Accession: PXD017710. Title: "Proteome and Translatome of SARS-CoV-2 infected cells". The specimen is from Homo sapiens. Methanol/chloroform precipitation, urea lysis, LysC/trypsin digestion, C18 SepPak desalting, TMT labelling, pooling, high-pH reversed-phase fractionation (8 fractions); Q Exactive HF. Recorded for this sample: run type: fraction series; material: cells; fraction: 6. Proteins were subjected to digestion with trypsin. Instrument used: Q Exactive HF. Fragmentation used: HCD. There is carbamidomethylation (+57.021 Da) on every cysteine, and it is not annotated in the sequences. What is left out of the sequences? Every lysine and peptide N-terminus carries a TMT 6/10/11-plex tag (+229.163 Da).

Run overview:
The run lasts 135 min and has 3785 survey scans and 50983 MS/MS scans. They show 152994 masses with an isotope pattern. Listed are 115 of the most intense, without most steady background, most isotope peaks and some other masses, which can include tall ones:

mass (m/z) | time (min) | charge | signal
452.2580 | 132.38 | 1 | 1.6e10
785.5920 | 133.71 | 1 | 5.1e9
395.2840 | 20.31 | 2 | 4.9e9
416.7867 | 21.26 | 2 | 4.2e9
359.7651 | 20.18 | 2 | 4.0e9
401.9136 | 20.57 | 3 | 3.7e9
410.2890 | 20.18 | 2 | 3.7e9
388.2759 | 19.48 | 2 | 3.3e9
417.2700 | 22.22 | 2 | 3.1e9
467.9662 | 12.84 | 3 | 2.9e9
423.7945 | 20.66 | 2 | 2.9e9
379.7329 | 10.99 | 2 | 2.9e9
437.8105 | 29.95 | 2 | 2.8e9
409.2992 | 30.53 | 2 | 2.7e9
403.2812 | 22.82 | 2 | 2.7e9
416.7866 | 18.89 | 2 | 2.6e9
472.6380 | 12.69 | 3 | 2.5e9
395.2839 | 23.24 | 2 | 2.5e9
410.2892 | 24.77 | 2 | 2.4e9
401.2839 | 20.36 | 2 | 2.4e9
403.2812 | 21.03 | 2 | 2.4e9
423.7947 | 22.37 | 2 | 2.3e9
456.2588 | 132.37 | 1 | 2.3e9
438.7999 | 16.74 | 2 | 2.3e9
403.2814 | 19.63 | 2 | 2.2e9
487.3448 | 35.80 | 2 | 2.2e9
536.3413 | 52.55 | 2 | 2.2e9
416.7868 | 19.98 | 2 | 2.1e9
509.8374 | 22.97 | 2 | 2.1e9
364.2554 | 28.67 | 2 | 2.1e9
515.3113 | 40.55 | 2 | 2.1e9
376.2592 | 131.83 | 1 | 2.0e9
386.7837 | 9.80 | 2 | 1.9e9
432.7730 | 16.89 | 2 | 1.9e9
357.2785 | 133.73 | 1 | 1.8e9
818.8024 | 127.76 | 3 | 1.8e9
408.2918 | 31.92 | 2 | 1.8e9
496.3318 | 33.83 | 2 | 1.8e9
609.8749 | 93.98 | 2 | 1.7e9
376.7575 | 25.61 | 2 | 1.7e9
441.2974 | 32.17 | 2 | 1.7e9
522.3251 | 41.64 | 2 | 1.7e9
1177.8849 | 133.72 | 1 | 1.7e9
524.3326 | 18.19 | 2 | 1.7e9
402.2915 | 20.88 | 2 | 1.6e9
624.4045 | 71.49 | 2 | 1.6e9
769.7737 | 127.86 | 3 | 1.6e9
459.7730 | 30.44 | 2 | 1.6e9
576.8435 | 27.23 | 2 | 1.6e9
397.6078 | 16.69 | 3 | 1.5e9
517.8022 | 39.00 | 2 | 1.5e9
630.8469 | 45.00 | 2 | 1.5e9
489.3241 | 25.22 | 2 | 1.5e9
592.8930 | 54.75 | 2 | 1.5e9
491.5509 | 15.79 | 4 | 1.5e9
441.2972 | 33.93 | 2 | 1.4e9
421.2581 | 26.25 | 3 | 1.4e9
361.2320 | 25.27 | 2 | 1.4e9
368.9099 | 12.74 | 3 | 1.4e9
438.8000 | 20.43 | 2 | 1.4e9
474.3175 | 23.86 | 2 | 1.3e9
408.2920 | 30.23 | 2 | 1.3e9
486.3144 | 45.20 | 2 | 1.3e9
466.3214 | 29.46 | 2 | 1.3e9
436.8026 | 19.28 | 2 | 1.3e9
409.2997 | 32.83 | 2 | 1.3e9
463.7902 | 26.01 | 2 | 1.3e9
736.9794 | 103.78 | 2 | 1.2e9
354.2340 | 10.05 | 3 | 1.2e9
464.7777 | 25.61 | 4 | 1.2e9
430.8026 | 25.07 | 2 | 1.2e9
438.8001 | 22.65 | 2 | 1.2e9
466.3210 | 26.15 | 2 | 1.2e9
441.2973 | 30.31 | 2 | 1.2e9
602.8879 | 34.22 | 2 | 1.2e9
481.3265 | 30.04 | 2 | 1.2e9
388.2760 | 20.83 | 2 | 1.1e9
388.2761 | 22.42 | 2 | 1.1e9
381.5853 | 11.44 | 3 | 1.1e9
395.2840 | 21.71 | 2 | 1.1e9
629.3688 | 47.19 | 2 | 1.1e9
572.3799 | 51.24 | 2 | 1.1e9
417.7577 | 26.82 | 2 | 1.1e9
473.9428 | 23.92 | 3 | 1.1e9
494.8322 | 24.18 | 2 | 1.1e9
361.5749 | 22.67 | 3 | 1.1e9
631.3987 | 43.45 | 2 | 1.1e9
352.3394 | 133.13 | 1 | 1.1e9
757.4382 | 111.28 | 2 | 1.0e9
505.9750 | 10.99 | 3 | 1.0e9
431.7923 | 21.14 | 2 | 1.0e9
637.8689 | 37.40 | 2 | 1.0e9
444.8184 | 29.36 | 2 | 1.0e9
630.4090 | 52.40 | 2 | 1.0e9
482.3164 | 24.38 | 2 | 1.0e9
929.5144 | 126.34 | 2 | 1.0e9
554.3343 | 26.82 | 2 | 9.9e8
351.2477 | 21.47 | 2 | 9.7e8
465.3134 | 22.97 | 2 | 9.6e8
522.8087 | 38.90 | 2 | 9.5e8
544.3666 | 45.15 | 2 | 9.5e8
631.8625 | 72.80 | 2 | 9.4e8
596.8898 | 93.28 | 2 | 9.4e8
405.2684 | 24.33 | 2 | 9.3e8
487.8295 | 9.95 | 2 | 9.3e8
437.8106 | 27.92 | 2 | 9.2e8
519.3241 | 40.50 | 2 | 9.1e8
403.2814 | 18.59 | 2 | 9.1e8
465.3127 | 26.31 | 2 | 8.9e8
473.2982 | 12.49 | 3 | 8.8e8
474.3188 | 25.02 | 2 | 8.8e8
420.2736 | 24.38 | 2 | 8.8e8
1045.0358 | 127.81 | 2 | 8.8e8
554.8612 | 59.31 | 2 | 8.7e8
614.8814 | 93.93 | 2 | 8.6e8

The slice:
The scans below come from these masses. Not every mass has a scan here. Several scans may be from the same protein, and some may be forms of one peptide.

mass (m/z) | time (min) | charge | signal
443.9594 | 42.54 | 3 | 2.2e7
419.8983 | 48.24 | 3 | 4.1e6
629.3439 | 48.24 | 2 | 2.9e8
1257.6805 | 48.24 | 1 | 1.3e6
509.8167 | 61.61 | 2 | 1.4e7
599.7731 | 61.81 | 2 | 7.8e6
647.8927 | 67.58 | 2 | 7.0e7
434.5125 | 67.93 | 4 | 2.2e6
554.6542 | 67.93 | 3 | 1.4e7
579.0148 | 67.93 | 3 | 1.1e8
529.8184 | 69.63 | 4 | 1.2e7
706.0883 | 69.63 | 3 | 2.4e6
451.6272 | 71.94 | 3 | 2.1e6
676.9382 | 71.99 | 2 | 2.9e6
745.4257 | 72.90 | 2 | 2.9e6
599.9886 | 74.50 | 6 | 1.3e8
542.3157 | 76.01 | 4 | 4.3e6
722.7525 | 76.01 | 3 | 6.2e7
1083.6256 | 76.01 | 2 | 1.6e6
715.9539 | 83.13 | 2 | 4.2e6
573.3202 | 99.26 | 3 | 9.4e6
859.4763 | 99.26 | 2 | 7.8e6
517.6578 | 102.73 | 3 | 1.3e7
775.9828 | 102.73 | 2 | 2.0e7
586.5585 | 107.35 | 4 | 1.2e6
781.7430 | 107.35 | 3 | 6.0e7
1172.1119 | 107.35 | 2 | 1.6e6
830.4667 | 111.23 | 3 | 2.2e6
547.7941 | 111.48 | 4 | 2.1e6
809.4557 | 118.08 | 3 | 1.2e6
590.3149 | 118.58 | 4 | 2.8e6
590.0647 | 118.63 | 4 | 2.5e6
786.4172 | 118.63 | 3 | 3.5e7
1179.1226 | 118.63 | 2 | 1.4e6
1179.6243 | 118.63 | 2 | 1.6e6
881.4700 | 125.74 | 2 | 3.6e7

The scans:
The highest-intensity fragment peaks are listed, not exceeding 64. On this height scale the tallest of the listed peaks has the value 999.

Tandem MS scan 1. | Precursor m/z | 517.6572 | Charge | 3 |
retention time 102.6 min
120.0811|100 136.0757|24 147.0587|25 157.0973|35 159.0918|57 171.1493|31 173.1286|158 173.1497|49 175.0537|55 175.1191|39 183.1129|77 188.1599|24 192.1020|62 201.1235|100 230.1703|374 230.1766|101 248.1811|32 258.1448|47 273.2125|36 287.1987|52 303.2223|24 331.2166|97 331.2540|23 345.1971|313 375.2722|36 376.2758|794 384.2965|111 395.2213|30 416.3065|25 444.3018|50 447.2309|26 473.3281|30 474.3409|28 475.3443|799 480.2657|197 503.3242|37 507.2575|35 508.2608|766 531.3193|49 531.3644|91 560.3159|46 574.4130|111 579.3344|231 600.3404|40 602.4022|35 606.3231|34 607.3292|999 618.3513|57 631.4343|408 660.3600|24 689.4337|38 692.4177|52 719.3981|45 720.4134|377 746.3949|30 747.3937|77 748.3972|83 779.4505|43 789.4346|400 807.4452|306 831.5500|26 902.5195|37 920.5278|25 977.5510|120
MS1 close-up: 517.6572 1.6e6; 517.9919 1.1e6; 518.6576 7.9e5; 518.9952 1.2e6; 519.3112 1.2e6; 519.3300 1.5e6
Ranked matches:
1) DYVISLGVVK (very strong, 99%)
Source protein: Importin subunit alpha-3 (KPNA4, O00629) (or a close relative)
Fragment ions:
b(3) 607.3292
y(2) 475.3443
y(1) 376.2758
b(2) 508.2608
y(4) 631.4343
b(5)-H2O 789.4346
b(4) 720.4134
whole tag 230.1703
b(1) 345.1971
b(5) 807.4452
a(3) 579.3344
a(2) 480.2657
internal IS-CO 173.1286
b(7) 977.5510
y(3) 574.4130
internal IS 201.1235
internal IS-H2O 183.1129
a(4) 692.4177
internal SLG 258.1448
a(5) 779.4505
b(6)-H2O 902.5195
internal GV 157.0973
y(6) 831.5500
b(6) 920.5278
immonium Y 136.0757

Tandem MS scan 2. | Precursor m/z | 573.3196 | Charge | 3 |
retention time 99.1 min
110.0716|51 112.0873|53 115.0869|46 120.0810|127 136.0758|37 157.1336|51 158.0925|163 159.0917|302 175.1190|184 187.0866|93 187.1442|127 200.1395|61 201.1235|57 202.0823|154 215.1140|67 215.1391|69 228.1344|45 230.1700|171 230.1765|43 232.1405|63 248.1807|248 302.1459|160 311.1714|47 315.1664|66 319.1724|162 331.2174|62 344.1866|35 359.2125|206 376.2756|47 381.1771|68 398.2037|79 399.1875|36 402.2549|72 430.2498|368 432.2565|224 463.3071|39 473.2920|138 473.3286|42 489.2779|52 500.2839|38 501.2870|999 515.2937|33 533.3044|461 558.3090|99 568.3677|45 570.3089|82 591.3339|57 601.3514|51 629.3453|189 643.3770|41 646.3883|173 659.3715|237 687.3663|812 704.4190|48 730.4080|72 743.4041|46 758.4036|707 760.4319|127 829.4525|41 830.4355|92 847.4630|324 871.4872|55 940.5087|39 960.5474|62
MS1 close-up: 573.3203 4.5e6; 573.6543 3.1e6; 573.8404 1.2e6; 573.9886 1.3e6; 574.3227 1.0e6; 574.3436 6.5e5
Ranked matches:
1) EAAWAISNLTISGR (very strong, 99%)
Source protein: Importin subunit alpha-3 (KPNA4, O00629) (or a close relative)
Fragment ions:
b(3) 501.2870
b(4) 687.3663
b(5) 758.4036
y(5) 533.3044
b(2) 430.2498
y(8) 847.4630
immonium W 159.0917
a(4) 659.3715
y(4) 432.2565
b(1) 359.2125
y(1) 175.1190
y(6) 646.3883
whole tag 230.1700
y(1)-NH3 158.0925
y(3) 319.1724
y(3)-NH3 302.1459
internal SN 202.0823
a(3) 473.2920
internal LT-CO 187.1442
y(7) 760.4319
y(8)-NH3 830.4355
a(2) 402.2549
a(5) 730.4080
internal LT 215.1391
y(2)-NH3 215.1140
internal ISN 315.1664
y(2) 232.1405
a(1) 331.2174
y(9) 960.5474
internal NL-CO 200.1395
internal IS 201.1235
b(6) 871.4872
immonium R-NH3 112.0873
y(7)-NH3 743.4041
internal NL 228.1344
y(8)-H2O 829.4525
b(7)-H2O 940.5087
y(5)-H2O 515.2937

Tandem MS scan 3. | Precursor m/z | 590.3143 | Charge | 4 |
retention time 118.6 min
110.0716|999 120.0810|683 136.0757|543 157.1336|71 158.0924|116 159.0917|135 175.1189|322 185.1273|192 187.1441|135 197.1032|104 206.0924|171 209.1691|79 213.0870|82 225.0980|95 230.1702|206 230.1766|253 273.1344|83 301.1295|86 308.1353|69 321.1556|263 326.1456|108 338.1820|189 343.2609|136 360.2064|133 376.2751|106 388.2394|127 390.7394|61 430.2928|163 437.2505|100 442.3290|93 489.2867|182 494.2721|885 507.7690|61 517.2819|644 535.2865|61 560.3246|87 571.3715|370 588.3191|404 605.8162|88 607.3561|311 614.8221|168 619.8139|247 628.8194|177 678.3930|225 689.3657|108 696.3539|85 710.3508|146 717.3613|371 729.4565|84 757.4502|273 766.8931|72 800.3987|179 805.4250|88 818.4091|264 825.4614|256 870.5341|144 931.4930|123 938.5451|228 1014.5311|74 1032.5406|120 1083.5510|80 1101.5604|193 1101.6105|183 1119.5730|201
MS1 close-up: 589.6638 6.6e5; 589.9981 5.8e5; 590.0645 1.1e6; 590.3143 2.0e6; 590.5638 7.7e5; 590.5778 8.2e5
Ranked matches:
1) TGEAETITSHYLFALGVYR selected as M+1 (very strong, 99%)
Source protein: ER lumen protein-retaining receptor 1 (KDELR1, P24390)
Fragment ions:
immonium H 110.0716
y(4) 494.2721
immonium F 120.0810
b(3) 517.2819
immonium Y 136.0757
b(4) 588.3191
b(5) 717.3613
y(1) 175.1189
y(5) 607.3561
b(6) 818.4091
y(2)-NH3 321.1556
y(7) 825.4614
b(10)-H2O++ 619.8139
y(8) 938.5451
y(6) 678.3930
whole tag 230.1702
b(9) 1119.5730
b(9)-H2O 1101.5604
internal AL 185.1273
y(2) 338.1820
y(9) 1101.6105
a(3) 489.2867
b(6)-H2O 800.3987
b(10)++ 628.8194
b(11)++ 710.3508
b(2) 388.2394
b(7) 931.4930
b(8) 1032.5406
y(1)-NH3 158.0924
internal TSH 326.1456
a(5) 689.3657
internal SH-CO 197.1032
y(3) 437.2505
internal SH 225.0980
a(4) 560.3246
internal HY 301.1295
internal HY-CO 273.1344
b(8)-H2O 1014.5311
b(12)++ 766.8931
internal AL-CO 157.1336
internal TSH-H2O 308.1353

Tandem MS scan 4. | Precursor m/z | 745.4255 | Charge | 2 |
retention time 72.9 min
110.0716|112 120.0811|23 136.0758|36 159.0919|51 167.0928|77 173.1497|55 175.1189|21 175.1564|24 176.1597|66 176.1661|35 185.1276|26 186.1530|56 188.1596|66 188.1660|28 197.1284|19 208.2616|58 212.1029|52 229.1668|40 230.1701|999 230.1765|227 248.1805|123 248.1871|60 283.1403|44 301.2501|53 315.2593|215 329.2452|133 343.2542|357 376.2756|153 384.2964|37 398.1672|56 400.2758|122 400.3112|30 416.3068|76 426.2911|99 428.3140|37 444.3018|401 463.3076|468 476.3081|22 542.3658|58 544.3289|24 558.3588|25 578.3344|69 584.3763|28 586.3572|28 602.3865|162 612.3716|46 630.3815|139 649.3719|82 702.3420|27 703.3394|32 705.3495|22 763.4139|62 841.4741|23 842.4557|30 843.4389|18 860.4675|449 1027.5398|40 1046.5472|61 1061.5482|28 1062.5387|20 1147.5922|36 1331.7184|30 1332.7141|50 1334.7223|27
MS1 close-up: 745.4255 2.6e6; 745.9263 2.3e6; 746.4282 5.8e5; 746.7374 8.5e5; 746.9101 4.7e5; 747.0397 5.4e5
Ranked matches:
1) LTWPNADSK (very strong, 99%)
Source protein: Sodium-dependent phosphate transporter 1 (SLC20A1, Q8WUM9)
Fragment ions:
whole tag 230.1701
y(2) 463.3076
y(6) 860.4675
b(2) 444.3018
b(1) 343.2542
a(1) 315.2593
a(3) 602.3865
y(1) 376.2756
b(3) 630.3815
b(2)-H2O 426.2911
y(4) 649.3719
a(2) 416.3068
y(3) 578.3344
y(5) 763.4139
y(7) 1046.5472
internal PNAD 398.1672
internal PN 212.1029
immonium W 159.0919
b(3)-H2O 612.3716
internal PNA 283.1403
b(7) 1027.5398
y(8) 1147.5922
y(6)-H2O 842.4557
b(5) 841.4741
y(6)-NH3 843.4389

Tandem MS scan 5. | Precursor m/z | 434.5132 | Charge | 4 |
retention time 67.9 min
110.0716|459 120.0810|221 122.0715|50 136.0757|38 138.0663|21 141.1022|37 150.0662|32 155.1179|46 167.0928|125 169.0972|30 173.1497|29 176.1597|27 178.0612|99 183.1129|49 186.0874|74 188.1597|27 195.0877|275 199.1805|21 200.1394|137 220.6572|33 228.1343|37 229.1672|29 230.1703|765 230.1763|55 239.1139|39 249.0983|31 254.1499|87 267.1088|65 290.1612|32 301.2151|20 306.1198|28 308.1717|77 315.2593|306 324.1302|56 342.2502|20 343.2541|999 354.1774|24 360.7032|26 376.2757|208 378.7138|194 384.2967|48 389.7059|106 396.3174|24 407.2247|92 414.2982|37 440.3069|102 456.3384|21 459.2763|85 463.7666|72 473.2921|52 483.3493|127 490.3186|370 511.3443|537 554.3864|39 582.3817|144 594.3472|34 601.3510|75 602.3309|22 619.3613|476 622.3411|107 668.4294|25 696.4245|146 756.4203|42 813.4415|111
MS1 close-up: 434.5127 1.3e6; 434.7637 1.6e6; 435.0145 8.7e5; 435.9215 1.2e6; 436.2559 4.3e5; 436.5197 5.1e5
Ranked matches:
1) IPAANILGHENK (very strong, 99%)
Source protein: Isovaleryl-CoA dehydrogenase, mitochondrial (IVD, P26440)
Fragment ions:
b(1) 343.2541
whole tag 230.1703
b(3) 511.3443
y(3) 619.3613
immonium H 110.0716
y(2) 490.3186
a(1) 315.2593
internal GH 195.0877
y(1) 376.2757
y(4)++ 378.7138
b(5) 696.4245
b(4) 582.3817
internal NI-CO 200.1394
a(3) 483.3493
internal GH-CO 167.0928
y(5) 813.4415
b(2) 440.3069
y(5)++ 407.2247
internal LGH 308.1717
y(3)-H2O 601.3510
internal AN 186.0874
y(6)++ 463.7666
internal HE 267.1088
internal GHE 324.1302
y(2)-NH3 473.2921
y(4) 756.4203
internal HE-CO 239.1139
a(4) 554.3864
internal PA-CO 141.1022
internal NI 228.1343
internal HE-H2O 249.0983
internal PA 169.0972
internal GHE-H2O 306.1198
a(5) 668.4294
internal PAAN 354.1774
y(3)-NH3 602.3309

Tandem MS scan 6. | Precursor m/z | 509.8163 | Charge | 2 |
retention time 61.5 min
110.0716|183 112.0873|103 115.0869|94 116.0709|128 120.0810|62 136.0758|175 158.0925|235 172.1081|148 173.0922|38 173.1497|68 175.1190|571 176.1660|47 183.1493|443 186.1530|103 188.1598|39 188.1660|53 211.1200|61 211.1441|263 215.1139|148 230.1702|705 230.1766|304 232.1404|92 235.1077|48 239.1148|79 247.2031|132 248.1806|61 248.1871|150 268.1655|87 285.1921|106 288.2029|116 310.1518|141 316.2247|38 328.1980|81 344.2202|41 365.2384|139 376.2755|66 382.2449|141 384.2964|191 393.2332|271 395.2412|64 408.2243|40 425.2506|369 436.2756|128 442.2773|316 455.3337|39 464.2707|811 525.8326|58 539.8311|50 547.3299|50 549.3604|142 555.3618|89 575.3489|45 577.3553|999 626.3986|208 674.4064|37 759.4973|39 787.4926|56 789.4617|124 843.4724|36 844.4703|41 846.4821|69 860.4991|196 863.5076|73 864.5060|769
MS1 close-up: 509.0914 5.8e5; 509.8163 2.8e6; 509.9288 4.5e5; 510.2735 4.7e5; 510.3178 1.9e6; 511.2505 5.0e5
Ranked matches:
1) FTVPGLR (weak, 45%)
Source protein: Myomesin-3 (MYOM3, Q5VTT5), if the peptide is right
Fragment ions:
b(3) 577.3553
whole tag 230.1702
y(1) 175.1190
y(4)-NH3 425.2506
y(4) 442.2773
y(1)-NH3 158.0925
a(3) 549.3604
y(2) 288.2029
immonium R-NH3 112.0873
internal PGL 268.1655
y(3)-NH3 328.1980
immonium F 120.0810
b(4) 674.4064

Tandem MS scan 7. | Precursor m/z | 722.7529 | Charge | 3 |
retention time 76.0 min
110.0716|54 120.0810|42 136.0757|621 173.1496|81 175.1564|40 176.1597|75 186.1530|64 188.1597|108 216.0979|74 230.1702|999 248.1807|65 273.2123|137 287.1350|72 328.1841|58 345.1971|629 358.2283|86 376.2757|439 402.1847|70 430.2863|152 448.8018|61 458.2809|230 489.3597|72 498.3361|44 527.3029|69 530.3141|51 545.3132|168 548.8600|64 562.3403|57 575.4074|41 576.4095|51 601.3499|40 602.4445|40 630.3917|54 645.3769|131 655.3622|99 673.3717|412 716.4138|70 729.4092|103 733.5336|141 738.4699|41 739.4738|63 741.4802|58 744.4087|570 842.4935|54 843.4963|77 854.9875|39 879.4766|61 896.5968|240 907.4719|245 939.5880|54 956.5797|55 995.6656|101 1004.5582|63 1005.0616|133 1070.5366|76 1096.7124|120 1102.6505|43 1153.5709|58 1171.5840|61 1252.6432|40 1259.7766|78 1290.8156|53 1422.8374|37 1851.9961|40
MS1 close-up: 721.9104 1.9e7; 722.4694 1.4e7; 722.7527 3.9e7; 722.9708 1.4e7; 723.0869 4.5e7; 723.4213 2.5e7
Ranked matches:
1) DISQAYYTVYKK (very strong, 99%)
Source protein: Annexin A3 (ANXA3, P12429)
Fragment ions:
whole tag 230.1702
b(1) 345.1971
immonium Y 136.0757
b(5) 744.4087
y(1) 376.2757
b(4) 673.3717
b(6) 907.4719
y(3) 896.5968
b(2) 458.2809
b(3) 545.3132
a(2) 430.2863
y(2) 733.5336
a(4) 645.3769
y(5) 1096.7124
y(4) 995.6656
b(4)-H2O 655.3622
y(6) 1259.7766
b(7) 1070.5366
internal SQ 216.0979
internal SQA 287.1350
a(5) 716.4138
b(3)-H2O 527.3029
y(5)++ 548.8600
y(3)++ 448.8018
b(8) 1171.5840
a(6) 879.4766
b(8)-H2O 1153.5709
y(6)++ 630.3917
y(4)++ 498.3361
b(9)-H2O 1252.6432
y(10)++ 854.9875
y(7) 1422.8374

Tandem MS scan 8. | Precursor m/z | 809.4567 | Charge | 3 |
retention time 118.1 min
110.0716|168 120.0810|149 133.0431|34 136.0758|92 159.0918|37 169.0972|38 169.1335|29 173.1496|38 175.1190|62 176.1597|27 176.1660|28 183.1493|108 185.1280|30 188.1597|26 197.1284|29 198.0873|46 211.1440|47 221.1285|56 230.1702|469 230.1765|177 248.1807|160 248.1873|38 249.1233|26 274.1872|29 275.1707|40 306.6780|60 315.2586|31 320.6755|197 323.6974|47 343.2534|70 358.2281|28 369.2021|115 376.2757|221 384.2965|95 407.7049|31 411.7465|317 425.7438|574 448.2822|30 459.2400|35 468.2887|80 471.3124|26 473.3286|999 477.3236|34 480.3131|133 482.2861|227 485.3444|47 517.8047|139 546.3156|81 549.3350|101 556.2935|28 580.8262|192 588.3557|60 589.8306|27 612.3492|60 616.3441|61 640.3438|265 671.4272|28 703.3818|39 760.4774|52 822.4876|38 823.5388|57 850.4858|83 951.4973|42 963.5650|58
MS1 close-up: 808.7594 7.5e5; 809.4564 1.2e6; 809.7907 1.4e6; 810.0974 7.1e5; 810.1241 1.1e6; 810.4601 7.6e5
Ranked matches:
1) IHCPLLAGSALITFDDPK (very strong, 99%)
Source protein: Interferon-induced 35 kDa protein (IFI35, P80217)
Fragment ions:
y(2) 473.3286
b(5)++ 425.7438
whole tag 230.1702
b(3) 640.3438
b(6)++ 482.2861
y(1) 376.2757
b(3)++ 320.6755
b(9)-H2O++ 580.8262
immonium H 110.0716
immonium F 120.0810
b(7)++ 517.8047
b(2) 480.3131
b(4)++ 369.2021
internal PL-CO 183.1493
b(5) 850.4858
b(8)++ 546.3156
b(1) 343.2534
b(10)-H2O++ 616.3441
y(3) 588.3557
a(3) 612.3492
b(6) 963.5650
internal TF-CO 221.1285
internal PL 211.1440
y(6) 951.4973
y(4) 703.3818
a(5) 822.4876
immonium C(cam) 133.0431
a(1) 315.2586
internal LA 185.1280
b(9)++ 589.8306
internal TF 249.1233

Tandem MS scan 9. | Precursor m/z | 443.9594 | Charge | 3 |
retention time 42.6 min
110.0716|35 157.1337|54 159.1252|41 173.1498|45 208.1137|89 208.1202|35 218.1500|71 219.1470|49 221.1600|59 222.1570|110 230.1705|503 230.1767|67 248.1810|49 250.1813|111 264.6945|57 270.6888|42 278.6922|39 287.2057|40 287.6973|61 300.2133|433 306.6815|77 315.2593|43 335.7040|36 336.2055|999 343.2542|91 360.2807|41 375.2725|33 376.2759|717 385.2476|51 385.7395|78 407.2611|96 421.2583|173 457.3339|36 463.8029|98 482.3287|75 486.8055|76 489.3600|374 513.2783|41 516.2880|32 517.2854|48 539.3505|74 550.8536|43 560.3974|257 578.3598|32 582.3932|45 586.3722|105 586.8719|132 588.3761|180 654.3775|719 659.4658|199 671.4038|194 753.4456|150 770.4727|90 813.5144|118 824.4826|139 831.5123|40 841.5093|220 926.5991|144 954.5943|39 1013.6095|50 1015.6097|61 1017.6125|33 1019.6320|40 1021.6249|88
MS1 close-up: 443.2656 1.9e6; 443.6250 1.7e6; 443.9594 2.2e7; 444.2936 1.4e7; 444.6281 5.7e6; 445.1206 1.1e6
Ranked matches:
1) LRGDVAIK (very strong, 99%)
Source protein: Arfaptin-2 (ARFIP2, P53365)
Fragment ions:
b(4)++ 336.2055
b(4)-NH3 654.3775
y(1) 376.2759
whole tag 230.1705
y(2) 489.3600
y(3) 560.3974
b(6) 841.5093
y(4) 659.4658
b(4) 671.4038
b(6)++ 421.2583
b(5)-NH3 753.4456
a(7) 926.5991
b(6)-NH3 824.4826
a(6) 813.5144
b(2)++ 250.1813
b(1) 343.2542
b(5) 770.4727
b(5)++ 385.7395
b(2)-NH3 482.3287
b(3)-NH3 539.3505
a(1) 315.2593
y(6) 831.5123
b(7) 954.5943
b(3)++ 278.6922

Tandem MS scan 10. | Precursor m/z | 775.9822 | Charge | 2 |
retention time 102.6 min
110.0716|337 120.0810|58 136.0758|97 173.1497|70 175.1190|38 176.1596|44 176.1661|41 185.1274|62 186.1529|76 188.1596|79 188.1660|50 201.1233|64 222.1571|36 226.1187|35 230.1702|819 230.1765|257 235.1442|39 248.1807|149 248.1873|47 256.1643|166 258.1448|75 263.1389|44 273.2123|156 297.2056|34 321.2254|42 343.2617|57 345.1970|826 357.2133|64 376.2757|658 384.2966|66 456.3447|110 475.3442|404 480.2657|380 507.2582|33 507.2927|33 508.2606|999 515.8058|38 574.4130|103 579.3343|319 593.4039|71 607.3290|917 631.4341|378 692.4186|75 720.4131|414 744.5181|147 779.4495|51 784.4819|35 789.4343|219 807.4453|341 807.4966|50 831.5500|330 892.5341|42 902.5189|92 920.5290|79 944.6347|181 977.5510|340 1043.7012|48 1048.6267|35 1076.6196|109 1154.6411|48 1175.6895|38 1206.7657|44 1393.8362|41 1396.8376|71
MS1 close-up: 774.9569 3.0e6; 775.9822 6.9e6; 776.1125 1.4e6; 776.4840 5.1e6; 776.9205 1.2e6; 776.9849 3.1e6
The same neutral mass as scan 1, at another charge and at about the same time. Shared peaks include scan 1's b(5), b(6), b(7), y(1), y(2), y(3), y(4) and y(6).
Ranked matches:
1) DYVISLGVVK (very strong, 99%)
Source protein: Importin subunit alpha-3 (KPNA4, O00629) (or a close relative)
Fragment ions:
b(2) 508.2606
b(3) 607.3290
b(1) 345.1970
whole tag 230.1702
y(1) 376.2757
b(4) 720.4131
y(2) 475.3442
a(2) 480.2657
y(4) 631.4341
b(5) 807.4453
b(7) 977.5510
y(6) 831.5500
a(3) 579.3343
b(5)-H2O 789.4343
y(7) 944.6347
internal GVV 256.1643
y(5) 744.5181
b(8) 1076.6196
y(3) 574.4130
immonium Y 136.0758
b(6)-H2O 902.5189
b(6) 920.5290
a(4) 692.4186
internal SLG 258.1448
internal IS 201.1233
internal SLGV 357.2133
a(5) 779.4495
y(8) 1043.7012
y(9) 1206.7657
internal YV 263.1389
a(6) 892.5341
internal YV-CO 235.1442
b(9) 1175.6895
a(8) 1048.6267

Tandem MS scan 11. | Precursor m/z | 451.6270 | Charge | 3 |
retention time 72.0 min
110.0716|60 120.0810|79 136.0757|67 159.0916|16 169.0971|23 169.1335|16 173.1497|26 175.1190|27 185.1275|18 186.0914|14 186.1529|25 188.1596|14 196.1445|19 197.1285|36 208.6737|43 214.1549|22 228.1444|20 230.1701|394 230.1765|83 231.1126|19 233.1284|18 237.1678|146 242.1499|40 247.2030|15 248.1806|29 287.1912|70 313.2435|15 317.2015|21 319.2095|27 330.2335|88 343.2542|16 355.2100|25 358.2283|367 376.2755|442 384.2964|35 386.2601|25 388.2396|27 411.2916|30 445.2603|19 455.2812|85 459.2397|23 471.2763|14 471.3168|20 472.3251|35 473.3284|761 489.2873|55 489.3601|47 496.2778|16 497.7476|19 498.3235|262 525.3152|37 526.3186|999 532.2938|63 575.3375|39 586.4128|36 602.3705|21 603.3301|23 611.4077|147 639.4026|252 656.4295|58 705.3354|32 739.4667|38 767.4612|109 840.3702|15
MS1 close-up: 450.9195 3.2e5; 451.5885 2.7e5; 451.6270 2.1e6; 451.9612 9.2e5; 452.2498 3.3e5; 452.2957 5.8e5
Ranked matches:
1) GAPALQLPK (very strong, 99%)
Source protein: Forkhead box protein K1 (FOXK1, P85037)
Fragment ions:
b(4) 526.3186
y(2) 473.3284
y(1) 376.2755
whole tag 230.1701
b(2) 358.2283
y(7)++ 498.3235
b(5) 639.4026
a(5) 611.4077
y(2)++ 237.1678
b(6) 767.4612
a(2) 330.2335
b(3) 455.2812
b(1) 287.1912
internal LQ 242.1499
a(6) 739.4667
y(3) 586.4128
internal AP 169.0971
internal LQ-CO 214.1549
internal AL 185.1275

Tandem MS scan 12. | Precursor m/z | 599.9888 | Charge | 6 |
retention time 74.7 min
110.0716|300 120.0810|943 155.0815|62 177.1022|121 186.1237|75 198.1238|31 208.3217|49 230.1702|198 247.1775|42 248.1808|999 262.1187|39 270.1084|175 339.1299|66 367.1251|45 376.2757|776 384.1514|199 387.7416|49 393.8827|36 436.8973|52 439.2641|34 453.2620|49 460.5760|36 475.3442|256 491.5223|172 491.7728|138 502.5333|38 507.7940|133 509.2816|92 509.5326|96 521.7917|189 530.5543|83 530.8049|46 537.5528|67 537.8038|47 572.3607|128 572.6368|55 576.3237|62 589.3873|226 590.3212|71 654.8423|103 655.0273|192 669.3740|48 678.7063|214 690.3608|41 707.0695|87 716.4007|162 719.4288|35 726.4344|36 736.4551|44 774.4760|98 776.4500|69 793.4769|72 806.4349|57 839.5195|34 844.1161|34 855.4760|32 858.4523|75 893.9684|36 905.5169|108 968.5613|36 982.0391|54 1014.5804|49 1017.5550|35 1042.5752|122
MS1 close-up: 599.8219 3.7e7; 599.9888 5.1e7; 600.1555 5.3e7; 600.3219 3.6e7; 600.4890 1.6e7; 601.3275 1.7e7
Ranked matches: no confident match

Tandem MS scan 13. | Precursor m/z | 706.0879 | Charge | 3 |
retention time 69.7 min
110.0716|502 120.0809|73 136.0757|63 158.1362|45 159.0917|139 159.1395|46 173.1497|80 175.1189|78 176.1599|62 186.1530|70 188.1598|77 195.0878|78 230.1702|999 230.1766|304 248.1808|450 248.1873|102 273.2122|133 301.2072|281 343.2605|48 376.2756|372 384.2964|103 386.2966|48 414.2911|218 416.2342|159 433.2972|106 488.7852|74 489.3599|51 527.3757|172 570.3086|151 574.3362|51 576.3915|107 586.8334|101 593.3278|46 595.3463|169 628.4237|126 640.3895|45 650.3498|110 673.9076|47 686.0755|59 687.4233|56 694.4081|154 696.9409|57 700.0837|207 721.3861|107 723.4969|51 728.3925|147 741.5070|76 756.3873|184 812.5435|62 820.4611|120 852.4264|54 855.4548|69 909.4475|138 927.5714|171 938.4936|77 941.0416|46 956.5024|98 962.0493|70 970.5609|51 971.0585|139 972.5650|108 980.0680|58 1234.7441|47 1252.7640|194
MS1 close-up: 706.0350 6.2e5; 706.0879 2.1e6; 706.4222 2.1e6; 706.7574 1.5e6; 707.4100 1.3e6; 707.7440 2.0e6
Ranked matches:
1) ALLTLADGRRDESLK (very strong, 99%)
Source protein: Annexin A3 (ANXA3, P12429)
Fragment ions:
whole tag 230.1702
y(1) 376.2756
b(1) 301.2072
b(2) 414.2911
parent-H2O+++ 700.0837
b(3) 527.3757
b(7) 927.5714
y(8)++ 595.3463
a(1) 273.2122
b(4) 628.4237
y(5) 820.4611
y(3) 576.3915
y(8)-NH3++ 586.8334
b(5) 741.5070
y(6)++ 488.7852
b(6) 812.5435
y(4)-H2O 687.4233
b(5)-H2O 723.4969
y(2) 489.3599
a(2) 386.2966
b(10)-NH3++ 640.3895

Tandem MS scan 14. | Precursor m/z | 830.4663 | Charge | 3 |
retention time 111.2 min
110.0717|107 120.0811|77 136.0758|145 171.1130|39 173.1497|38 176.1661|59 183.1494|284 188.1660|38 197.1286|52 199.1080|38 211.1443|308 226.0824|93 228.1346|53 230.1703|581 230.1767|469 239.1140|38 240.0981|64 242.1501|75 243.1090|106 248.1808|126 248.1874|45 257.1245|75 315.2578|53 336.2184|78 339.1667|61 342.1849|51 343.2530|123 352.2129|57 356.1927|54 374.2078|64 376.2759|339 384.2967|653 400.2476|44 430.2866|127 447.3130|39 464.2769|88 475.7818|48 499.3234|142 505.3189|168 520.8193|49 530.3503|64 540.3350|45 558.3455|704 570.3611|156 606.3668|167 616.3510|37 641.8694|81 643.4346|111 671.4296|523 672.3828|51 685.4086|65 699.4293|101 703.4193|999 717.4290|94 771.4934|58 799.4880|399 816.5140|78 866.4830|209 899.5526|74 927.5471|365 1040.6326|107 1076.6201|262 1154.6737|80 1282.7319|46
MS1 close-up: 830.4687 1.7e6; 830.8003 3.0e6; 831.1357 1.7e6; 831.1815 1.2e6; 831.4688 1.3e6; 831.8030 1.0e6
Ranked matches:
1) ISQIQQLNQMPLYPTEK (very strong, 99%)
Source protein: RNA helicase aquarius (AQR, O60306)
Fragment ions:
y(4) 703.4193
b(3) 558.3455
whole tag 230.1703
b(4) 671.4296
b(5) 799.4880
b(6) 927.5471
y(1) 376.2759
internal PL 211.1443
internal PL-CO 183.1494
y(7) 1076.6201
y(5) 866.4830
y(2) 505.3189
y(3) 606.3668
immonium Y 136.0758
b(2) 430.2866
b(1) 343.2530
a(4) 643.4346
b(7) 1040.6326
internal NQ 243.1090
b(8) 1154.6737
internal QI 242.1501
internal QQ 257.1245
a(6) 899.5526
y(4)-H2O 685.4086
a(3) 530.3503
internal PLY 374.2078
a(5) 771.4934
y(4)++ 352.2129
internal QLN 356.1927
internal LN 228.1346
a(1) 315.2578
internal MPL 342.1849
b(9) 1282.7319
b(3)-H2O 540.3350
internal PT-CO 171.1130
internal PT 199.1080

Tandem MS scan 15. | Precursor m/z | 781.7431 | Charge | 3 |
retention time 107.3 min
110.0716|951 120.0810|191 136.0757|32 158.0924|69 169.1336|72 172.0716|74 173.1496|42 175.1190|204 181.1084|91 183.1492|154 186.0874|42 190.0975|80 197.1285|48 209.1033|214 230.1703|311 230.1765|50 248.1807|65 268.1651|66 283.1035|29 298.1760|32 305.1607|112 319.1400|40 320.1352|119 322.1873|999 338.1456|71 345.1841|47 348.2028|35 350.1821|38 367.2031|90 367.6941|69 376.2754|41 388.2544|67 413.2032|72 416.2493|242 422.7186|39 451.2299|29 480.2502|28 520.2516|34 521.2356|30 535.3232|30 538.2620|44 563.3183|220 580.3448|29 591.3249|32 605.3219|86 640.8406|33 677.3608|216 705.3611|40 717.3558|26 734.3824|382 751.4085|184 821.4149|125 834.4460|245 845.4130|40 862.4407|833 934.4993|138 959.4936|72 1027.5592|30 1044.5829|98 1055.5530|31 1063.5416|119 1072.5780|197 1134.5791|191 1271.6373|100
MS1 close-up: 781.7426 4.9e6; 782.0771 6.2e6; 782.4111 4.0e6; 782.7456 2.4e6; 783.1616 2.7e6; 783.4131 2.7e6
Ranked matches:
1) WFNGQPIHAELSPVTDFR (very strong, 99%)
Source protein: Splicing factor U2AF 35 kDa subunit (U2AF1, Q01081)
Fragment ions:
y(2) 322.1873
immonium H 110.0716
b(5) 862.4407
b(4) 734.3824
whole tag 230.1703
a(5) 834.4460
b(1) 416.2493
b(2) 563.3183
b(3) 677.3608
internal HA 209.1033
y(1) 175.1190
b(7) 1072.5780
immonium F 120.0810
y(10) 1134.5791
y(8) 934.4993
y(7) 821.4149
y(9) 1063.5416
internal HAE-H2O 320.1352
y(2)-NH3 305.1607
y(11) 1271.6373
a(7) 1044.5829
internal HA-CO 181.1084
b(8)++ 605.3219
internal NG 172.0716
internal PV-CO 169.1336
b(6) 959.4936
internal PVTD 413.2032
internal HAE 338.1456
y(6)++ 367.6941
y(1)-NH3 158.0924
a(1) 388.2544
internal PV 197.1285
y(4) 538.2620
internal GQ 186.0874
internal FNG 319.1400
b(10)++ 705.3611
b(5)-NH3 845.4130
internal PIH 348.2028
y(4)-H2O 520.2516
b(9)++ 640.8406
internal LSP 298.1760
b(7)-NH3 1055.5530
y(4)-NH3 521.2356
a(2) 535.3232
internal IHAE 451.2299
b(4)-NH3 717.3558

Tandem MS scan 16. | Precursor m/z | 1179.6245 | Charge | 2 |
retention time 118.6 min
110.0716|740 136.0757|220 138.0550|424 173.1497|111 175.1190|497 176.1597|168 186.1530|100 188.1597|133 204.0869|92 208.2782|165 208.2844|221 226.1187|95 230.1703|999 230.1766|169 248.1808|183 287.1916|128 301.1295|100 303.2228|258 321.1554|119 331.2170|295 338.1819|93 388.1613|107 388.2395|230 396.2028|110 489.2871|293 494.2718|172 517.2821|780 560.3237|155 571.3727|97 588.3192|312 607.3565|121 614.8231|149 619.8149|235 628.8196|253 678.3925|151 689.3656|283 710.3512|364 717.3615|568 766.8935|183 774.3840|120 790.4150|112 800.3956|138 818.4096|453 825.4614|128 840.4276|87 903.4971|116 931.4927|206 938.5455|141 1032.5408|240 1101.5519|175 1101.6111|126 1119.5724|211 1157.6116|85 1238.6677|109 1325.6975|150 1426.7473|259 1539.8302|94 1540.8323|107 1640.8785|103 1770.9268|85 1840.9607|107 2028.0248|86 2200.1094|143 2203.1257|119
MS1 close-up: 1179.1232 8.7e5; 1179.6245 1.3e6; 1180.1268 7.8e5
Ranked matches:
1) TGEAETITSHYLFALGVYR selected as M+1 (very strong, 99%)
Source protein: ER lumen protein-retaining receptor 1 (KDELR1, P24390)
Fragment ions:
whole tag 230.1703
b(3) 517.2821
immonium H 110.0716
b(5) 717.3615
y(1) 175.1190
b(6) 818.4096
b(11)++ 710.3512
b(4) 588.3192
b(1) 331.2170
a(3) 489.2871
a(5) 689.3656
y(12) 1426.7473
a(1) 303.2228
b(10)++ 628.8196
b(8) 1032.5408
b(10)-H2O++ 619.8149
b(2) 388.2395
immonium Y 136.0757
b(9) 1119.5724
b(7) 931.4927
b(12)++ 766.8935
y(4) 494.2718
a(4) 560.3237
y(6) 678.3925
y(11) 1325.6975
y(8) 938.5455
b(6)-H2O 800.3956
y(7) 825.4614
y(9) 1101.6111
y(5) 607.3565
y(2)-NH3 321.1554
a(7) 903.4971
a(6) 790.4150
y(10) 1238.6677
internal SHY 388.1613
y(13) M+1 1540.8323
y(16) 1840.9607
y(14) 1640.8785
internal HY 301.1295
y(13) 1539.8302
y(2) 338.1819
b(13)++ 840.4276

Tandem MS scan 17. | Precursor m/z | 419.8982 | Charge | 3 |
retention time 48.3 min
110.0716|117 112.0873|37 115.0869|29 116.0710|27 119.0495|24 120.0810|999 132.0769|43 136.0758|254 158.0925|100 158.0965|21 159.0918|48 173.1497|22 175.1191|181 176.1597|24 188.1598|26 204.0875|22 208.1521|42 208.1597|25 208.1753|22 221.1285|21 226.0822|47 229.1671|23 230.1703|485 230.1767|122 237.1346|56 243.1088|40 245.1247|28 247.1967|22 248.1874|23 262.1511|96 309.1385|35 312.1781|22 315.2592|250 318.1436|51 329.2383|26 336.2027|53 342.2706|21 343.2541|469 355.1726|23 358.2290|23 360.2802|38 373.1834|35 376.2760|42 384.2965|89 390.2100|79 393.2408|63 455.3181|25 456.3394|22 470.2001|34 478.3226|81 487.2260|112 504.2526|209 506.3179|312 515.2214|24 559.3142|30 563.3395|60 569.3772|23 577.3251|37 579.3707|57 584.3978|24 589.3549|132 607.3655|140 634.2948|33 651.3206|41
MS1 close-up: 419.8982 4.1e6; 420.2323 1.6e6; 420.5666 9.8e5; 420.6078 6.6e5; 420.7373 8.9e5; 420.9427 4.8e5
Ranked matches:
1) IYTFNQSR (very strong, 99%)
Source protein: UTP--glucose-1-phosphate uridylyltransferase (UGP2, Q16851)
Fragment ions:
immonium F 120.0810
whole tag 230.1703
b(1) 343.2541
b(2) 506.3179
immonium Y 136.0758
a(1) 315.2592
y(4) 504.2526
y(1) 175.1191
b(3) 607.3655
b(3)-H2O 589.3549
y(4)-NH3 487.2260
y(1)-NH3 158.0925
y(2) 262.1511
a(2) 478.3226
y(3) 390.2100
a(3) 579.3707
y(5) 651.3206
internal NQ 243.1088
immonium R-NH3 112.0873
y(3)-NH3 373.1834
y(5)-NH3 634.2948
y(2)-NH3 245.1247

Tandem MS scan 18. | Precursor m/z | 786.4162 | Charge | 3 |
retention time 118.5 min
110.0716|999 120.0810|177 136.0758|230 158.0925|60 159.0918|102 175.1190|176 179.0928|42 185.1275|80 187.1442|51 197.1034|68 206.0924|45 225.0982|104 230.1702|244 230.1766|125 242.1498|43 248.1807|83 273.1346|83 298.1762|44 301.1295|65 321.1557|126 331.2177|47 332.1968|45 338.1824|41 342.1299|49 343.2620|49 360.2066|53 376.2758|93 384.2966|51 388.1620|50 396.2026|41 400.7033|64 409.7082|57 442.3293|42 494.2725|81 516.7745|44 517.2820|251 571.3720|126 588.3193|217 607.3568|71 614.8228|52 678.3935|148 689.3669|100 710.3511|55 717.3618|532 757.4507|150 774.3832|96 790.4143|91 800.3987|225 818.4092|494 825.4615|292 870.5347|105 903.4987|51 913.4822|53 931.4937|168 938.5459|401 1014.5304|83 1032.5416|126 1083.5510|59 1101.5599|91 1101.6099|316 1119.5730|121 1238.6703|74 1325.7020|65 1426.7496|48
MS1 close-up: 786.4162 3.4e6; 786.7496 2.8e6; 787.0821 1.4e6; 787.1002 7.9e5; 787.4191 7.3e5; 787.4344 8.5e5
Ranked matches:
1) TGEAETITSHYLFALGVYR (very strong, 99%)
Source protein: ER lumen protein-retaining receptor 1 (KDELR1, P24390)
Fragment ions:
immonium H 110.0716
b(5) 717.3618
b(6) 818.4092
y(8) 938.5459
y(9) 1101.6099
y(7) 825.4615
b(3) 517.2820
whole tag 230.1702
immonium Y 136.0758
b(6)-H2O 800.3987
b(4) 588.3193
immonium F 120.0810
y(1) 175.1190
b(7) 931.4937
y(6) 678.3935
b(8) 1032.5416
y(2)-NH3 321.1557
b(9) 1119.5730
internal SH 225.0982
a(5) 689.3669
a(6) 790.4143
b(9)-H2O 1101.5599
b(8)-H2O 1014.5304
internal HY-CO 273.1346
y(4) 494.2725
internal AL 185.1275
y(10) 1238.6703
y(5) 607.3568
internal SH-CO 197.1034
y(11) 1325.7020
internal HY 301.1295
y(1)-NH3 158.0925
b(11)++ 710.3511
b(7)-H2O 913.4822
a(7) 903.4987
internal SHY 388.1620
y(12) 1426.7496
b(1) 331.2177
internal LFA 332.1968
internal ALG 242.1498
y(2) 338.1824

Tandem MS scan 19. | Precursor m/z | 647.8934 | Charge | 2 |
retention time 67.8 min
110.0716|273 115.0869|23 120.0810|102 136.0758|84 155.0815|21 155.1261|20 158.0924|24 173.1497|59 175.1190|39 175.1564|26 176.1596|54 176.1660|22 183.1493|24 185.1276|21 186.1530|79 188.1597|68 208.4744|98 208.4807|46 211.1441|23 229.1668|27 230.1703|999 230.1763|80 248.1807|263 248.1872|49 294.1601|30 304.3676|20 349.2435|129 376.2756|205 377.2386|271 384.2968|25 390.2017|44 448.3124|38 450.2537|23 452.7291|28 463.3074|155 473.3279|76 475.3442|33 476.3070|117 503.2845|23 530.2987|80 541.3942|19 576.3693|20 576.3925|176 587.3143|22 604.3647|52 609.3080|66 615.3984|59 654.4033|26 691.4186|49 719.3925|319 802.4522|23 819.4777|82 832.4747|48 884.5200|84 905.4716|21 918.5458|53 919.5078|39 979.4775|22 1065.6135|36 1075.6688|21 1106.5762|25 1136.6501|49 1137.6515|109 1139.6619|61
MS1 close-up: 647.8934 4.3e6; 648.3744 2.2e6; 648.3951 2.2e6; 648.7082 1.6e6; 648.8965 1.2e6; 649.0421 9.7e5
Ranked matches:
1) FVQDLSK (very strong, 99%)
Source protein: UTP--glucose-1-phosphate uridylyltransferase (UGP2, Q16851)
Fragment ions:
whole tag 230.1703
b(4) 719.3925
b(1) 377.2386
y(1) 376.2756
y(3) 576.3925
y(2) 463.3074
a(1) 349.2435
b(2) 476.3070
immonium F 120.0810
y(5) 819.4777
y(6) 918.5458
b(3) 604.3647
y(4) 691.4186
b(5) 832.4747
b(6) 919.5078
a(2) 448.3124
y(5)-NH3 802.4522
a(3) 576.3693

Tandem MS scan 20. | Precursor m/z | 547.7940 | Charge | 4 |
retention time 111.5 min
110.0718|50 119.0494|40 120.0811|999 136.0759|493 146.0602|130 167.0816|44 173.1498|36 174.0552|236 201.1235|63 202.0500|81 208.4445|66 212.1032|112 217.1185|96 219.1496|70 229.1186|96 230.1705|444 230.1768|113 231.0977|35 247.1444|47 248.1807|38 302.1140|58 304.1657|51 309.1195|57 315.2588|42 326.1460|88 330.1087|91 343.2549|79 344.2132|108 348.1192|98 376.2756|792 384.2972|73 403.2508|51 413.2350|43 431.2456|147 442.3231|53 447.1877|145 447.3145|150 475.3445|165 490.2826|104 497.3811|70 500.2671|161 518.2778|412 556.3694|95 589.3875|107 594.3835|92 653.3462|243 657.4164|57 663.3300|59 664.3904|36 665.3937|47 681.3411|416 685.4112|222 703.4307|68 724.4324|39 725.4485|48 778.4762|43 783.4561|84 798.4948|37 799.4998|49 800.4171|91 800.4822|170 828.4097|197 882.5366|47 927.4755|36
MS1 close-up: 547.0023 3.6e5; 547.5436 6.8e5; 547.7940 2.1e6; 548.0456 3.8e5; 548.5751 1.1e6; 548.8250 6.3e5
Ranked matches: no peptide assigned

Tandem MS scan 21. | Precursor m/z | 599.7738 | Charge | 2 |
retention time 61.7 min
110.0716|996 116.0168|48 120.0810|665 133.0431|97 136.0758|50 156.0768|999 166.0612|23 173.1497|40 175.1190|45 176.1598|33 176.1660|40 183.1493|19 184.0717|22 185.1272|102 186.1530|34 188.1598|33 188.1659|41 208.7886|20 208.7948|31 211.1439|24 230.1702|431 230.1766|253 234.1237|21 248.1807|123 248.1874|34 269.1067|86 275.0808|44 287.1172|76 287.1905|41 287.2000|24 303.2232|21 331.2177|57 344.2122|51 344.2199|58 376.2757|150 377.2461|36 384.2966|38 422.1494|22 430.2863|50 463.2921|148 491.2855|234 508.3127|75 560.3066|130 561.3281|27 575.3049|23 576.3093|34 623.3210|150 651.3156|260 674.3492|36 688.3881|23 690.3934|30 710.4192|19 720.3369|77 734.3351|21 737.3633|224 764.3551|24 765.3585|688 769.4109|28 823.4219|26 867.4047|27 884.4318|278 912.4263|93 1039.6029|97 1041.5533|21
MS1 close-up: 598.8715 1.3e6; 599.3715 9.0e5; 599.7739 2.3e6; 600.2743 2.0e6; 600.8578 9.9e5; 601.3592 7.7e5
Ranked matches:
1) GGFCNFMH (very strong, 99%)
Source protein: Splicing factor U2AF 35 kDa subunit (U2AF1, Q01081) (or a close relative)
Fragment ions:
y(1) 156.0768
immonium H 110.0716
b(5) 765.3585
immonium F 120.0810
whole tag 230.1702
a(6) 884.4318
b(4) 651.3156
b(3) 491.2855
a(5) 737.3633
a(4) 623.3210
a(3) 463.2921
immonium C(cam) 133.0431
b(6) 912.4263
y(2)-H2O 269.1067
y(2) 287.1172
b(2) 344.2122
internal CN 275.0808
b(1) 287.1905
internal FCN 422.1494

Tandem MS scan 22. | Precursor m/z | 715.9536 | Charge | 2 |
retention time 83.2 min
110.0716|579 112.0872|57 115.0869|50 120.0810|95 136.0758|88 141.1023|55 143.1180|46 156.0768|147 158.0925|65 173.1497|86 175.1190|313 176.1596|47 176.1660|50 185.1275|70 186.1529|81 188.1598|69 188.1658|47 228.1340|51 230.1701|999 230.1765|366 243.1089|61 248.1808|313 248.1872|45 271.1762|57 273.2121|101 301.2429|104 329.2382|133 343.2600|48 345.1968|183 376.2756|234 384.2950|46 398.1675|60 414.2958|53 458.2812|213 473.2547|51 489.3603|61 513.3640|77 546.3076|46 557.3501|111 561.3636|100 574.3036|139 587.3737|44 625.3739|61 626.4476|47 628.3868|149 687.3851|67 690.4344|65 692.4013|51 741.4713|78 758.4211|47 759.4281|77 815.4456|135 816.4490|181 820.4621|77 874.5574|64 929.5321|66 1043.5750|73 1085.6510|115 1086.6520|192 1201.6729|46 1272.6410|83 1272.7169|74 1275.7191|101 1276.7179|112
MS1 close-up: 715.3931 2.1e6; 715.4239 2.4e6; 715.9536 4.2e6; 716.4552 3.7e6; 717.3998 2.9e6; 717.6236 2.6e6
Ranked matches:
1) VEVALSNIK (very strong, 99%)
Source protein: Inhibitor of nuclear factor kappa-B kinase subunit alpha (CHUK, O15111)
Fragment ions:
whole tag 230.1701
y(1) 376.2756
b(2) 458.2812
b(4) 628.3868
b(1) 329.2382
b(3) 557.3501
a(1) 301.2429
b(5) 741.4713
y(4) 690.4344
y(6) 874.5574
y(2) 489.3603

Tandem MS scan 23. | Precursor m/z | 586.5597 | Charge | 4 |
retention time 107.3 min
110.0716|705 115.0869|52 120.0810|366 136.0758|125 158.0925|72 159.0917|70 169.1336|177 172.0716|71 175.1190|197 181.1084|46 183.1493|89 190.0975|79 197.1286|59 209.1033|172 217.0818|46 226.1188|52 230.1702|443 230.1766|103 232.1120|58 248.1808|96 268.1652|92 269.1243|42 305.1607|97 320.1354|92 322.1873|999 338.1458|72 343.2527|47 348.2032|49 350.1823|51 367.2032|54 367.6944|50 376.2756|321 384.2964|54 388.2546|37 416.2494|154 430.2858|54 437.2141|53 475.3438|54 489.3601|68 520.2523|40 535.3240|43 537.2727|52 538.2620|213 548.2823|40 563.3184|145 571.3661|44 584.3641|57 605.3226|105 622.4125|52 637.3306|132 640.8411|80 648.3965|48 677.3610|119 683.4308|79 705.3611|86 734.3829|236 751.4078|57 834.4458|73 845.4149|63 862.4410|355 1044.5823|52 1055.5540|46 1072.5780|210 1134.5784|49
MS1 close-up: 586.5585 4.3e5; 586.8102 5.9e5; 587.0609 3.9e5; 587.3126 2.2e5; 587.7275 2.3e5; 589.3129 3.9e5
The same neutral mass as scan 15, at another charge and at about the same time. The peaks in common include scan 15's b(8)++, b(9)++, b(10)++, y(1), y(2), y(4), y(6)++ and y(10).
Ranked matches:
1) WFNGQPIHAELSPVTDFR (very strong, 99%)
Source protein: Splicing factor U2AF 35 kDa subunit (U2AF1, Q01081)
Fragment ions:
y(2) 322.1873
immonium H 110.0716
whole tag 230.1702
immonium F 120.0810
b(5) 862.4410
b(4) 734.3829
y(4) 538.2620
b(7) 1072.5780
y(1) 175.1190
internal PV-CO 169.1336
internal HA 209.1033
b(1) 416.2494
b(2) 563.3184
y(5) 637.3306
b(3) 677.3610
b(8)++ 605.3226
y(2)-NH3 305.1607
internal HAE-H2O 320.1354
b(10)++ 705.3611
b(9)++ 640.8411
a(5) 834.4458
internal HAE 338.1458
y(1)-NH3 158.0925
internal NG 172.0716
immonium W 159.0917
b(5)-NH3 845.4149
internal PV 197.1286
y(3) 437.2141
a(7) 1044.5823
internal QP 226.1188
y(6)++ 367.6944
internal PIH 348.2032
y(10) 1134.5784
internal TD 217.0818
b(7)-NH3 1055.5540
internal HA-CO 181.1084
a(2) 535.3240
internal PIHAE 548.2823
y(4)-H2O 520.2523
a(1) 388.2546

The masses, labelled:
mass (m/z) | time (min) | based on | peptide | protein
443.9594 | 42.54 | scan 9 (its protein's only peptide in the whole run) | LRGDVAIK | ARFIP2 (rests on one peptide)
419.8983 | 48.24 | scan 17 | IYTFNQSR | UGP2
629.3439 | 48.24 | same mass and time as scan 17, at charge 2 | IYTFNQSR | UGP2
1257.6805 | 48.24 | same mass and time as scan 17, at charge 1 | IYTFNQSR | UGP2
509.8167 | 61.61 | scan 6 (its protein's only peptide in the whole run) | FTVPGLR (only a guess) | MYOM3, if the peptide is right (rests on one peptide)
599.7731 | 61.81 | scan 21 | GGFCNFMH | U2AF1 (or a close relative)
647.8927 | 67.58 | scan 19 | FVQDLSK | UGP2
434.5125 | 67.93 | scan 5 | IPAANILGHENK | IVD
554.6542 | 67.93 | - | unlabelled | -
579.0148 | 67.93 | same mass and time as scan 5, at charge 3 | IPAANILGHENK | IVD
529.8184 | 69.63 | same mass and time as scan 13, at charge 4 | ALLTLADGRRDESLK | ANXA3
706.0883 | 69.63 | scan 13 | ALLTLADGRRDESLK | ANXA3
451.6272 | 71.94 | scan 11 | GAPALQLPK | FOXK1
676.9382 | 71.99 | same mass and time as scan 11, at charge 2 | GAPALQLPK | FOXK1
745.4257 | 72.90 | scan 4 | LTWPNADSK | SLC20A1
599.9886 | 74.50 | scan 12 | unlabelled | -
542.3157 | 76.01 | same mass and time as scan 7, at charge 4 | DISQAYYTVYKK | ANXA3
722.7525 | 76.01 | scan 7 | DISQAYYTVYKK | ANXA3
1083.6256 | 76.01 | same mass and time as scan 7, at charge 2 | DISQAYYTVYKK | ANXA3
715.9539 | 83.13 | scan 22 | VEVALSNIK | CHUK
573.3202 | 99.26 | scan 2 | EAAWAISNLTISGR | KPNA4 (or a close relative)
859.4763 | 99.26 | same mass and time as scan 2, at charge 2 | EAAWAISNLTISGR | KPNA4 (or a close relative)
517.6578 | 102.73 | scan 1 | DYVISLGVVK | KPNA4 (or a close relative)
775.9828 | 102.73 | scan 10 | DYVISLGVVK | KPNA4 (or a close relative)
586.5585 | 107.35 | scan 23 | WFNGQPIHAELSPVTDFR | U2AF1
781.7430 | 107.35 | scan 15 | WFNGQPIHAELSPVTDFR | U2AF1
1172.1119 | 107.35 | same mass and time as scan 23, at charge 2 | WFNGQPIHAELSPVTDFR | U2AF1
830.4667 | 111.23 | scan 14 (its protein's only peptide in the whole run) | ISQIQQLNQMPLYPTEK | AQR (rests on one peptide)
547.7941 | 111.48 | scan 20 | unlabelled | -
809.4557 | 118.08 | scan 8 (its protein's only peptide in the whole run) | IHCPLLAGSALITFDDPK | IFI35 (rests on one peptide)
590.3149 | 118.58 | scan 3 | TGEAETITSHYLFALGVYR selected as M+1 | KDELR1
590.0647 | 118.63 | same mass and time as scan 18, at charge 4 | TGEAETITSHYLFALGVYR | KDELR1
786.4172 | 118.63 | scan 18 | TGEAETITSHYLFALGVYR | KDELR1
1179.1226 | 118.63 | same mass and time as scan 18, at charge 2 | TGEAETITSHYLFALGVYR | KDELR1
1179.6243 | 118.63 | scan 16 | TGEAETITSHYLFALGVYR selected as M+1 | KDELR1
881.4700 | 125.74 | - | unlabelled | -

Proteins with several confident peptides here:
- Scans 1, 2 and 10: 2 peptides of Importin subunit alpha-3 (KPNA4, O00629). These scans cover residues 193-202 and 387-400 of its 521 residues. Each could also come from a close relative.
- Scans 7 and 13: 2 peptides of Annexin A3 (ANXA3, P12429). These scans cover residues 127-138 and 155-169 of its 323 residues.
- Scans 15, 21 and 23: 2 peptides of Splicing factor U2AF 35 kDa subunit (U2AF1, Q01081). These scans cover residues 134-151 and 166-173 of its 240 residues. 1 of the peptides could also come from a close relative.
- Scans 17 and 19: 2 peptides of UTP--glucose-1-phosphate uridylyltransferase (UGP2, Q16851). These scans cover residues 4-10 and 185-192 of its 508 residues.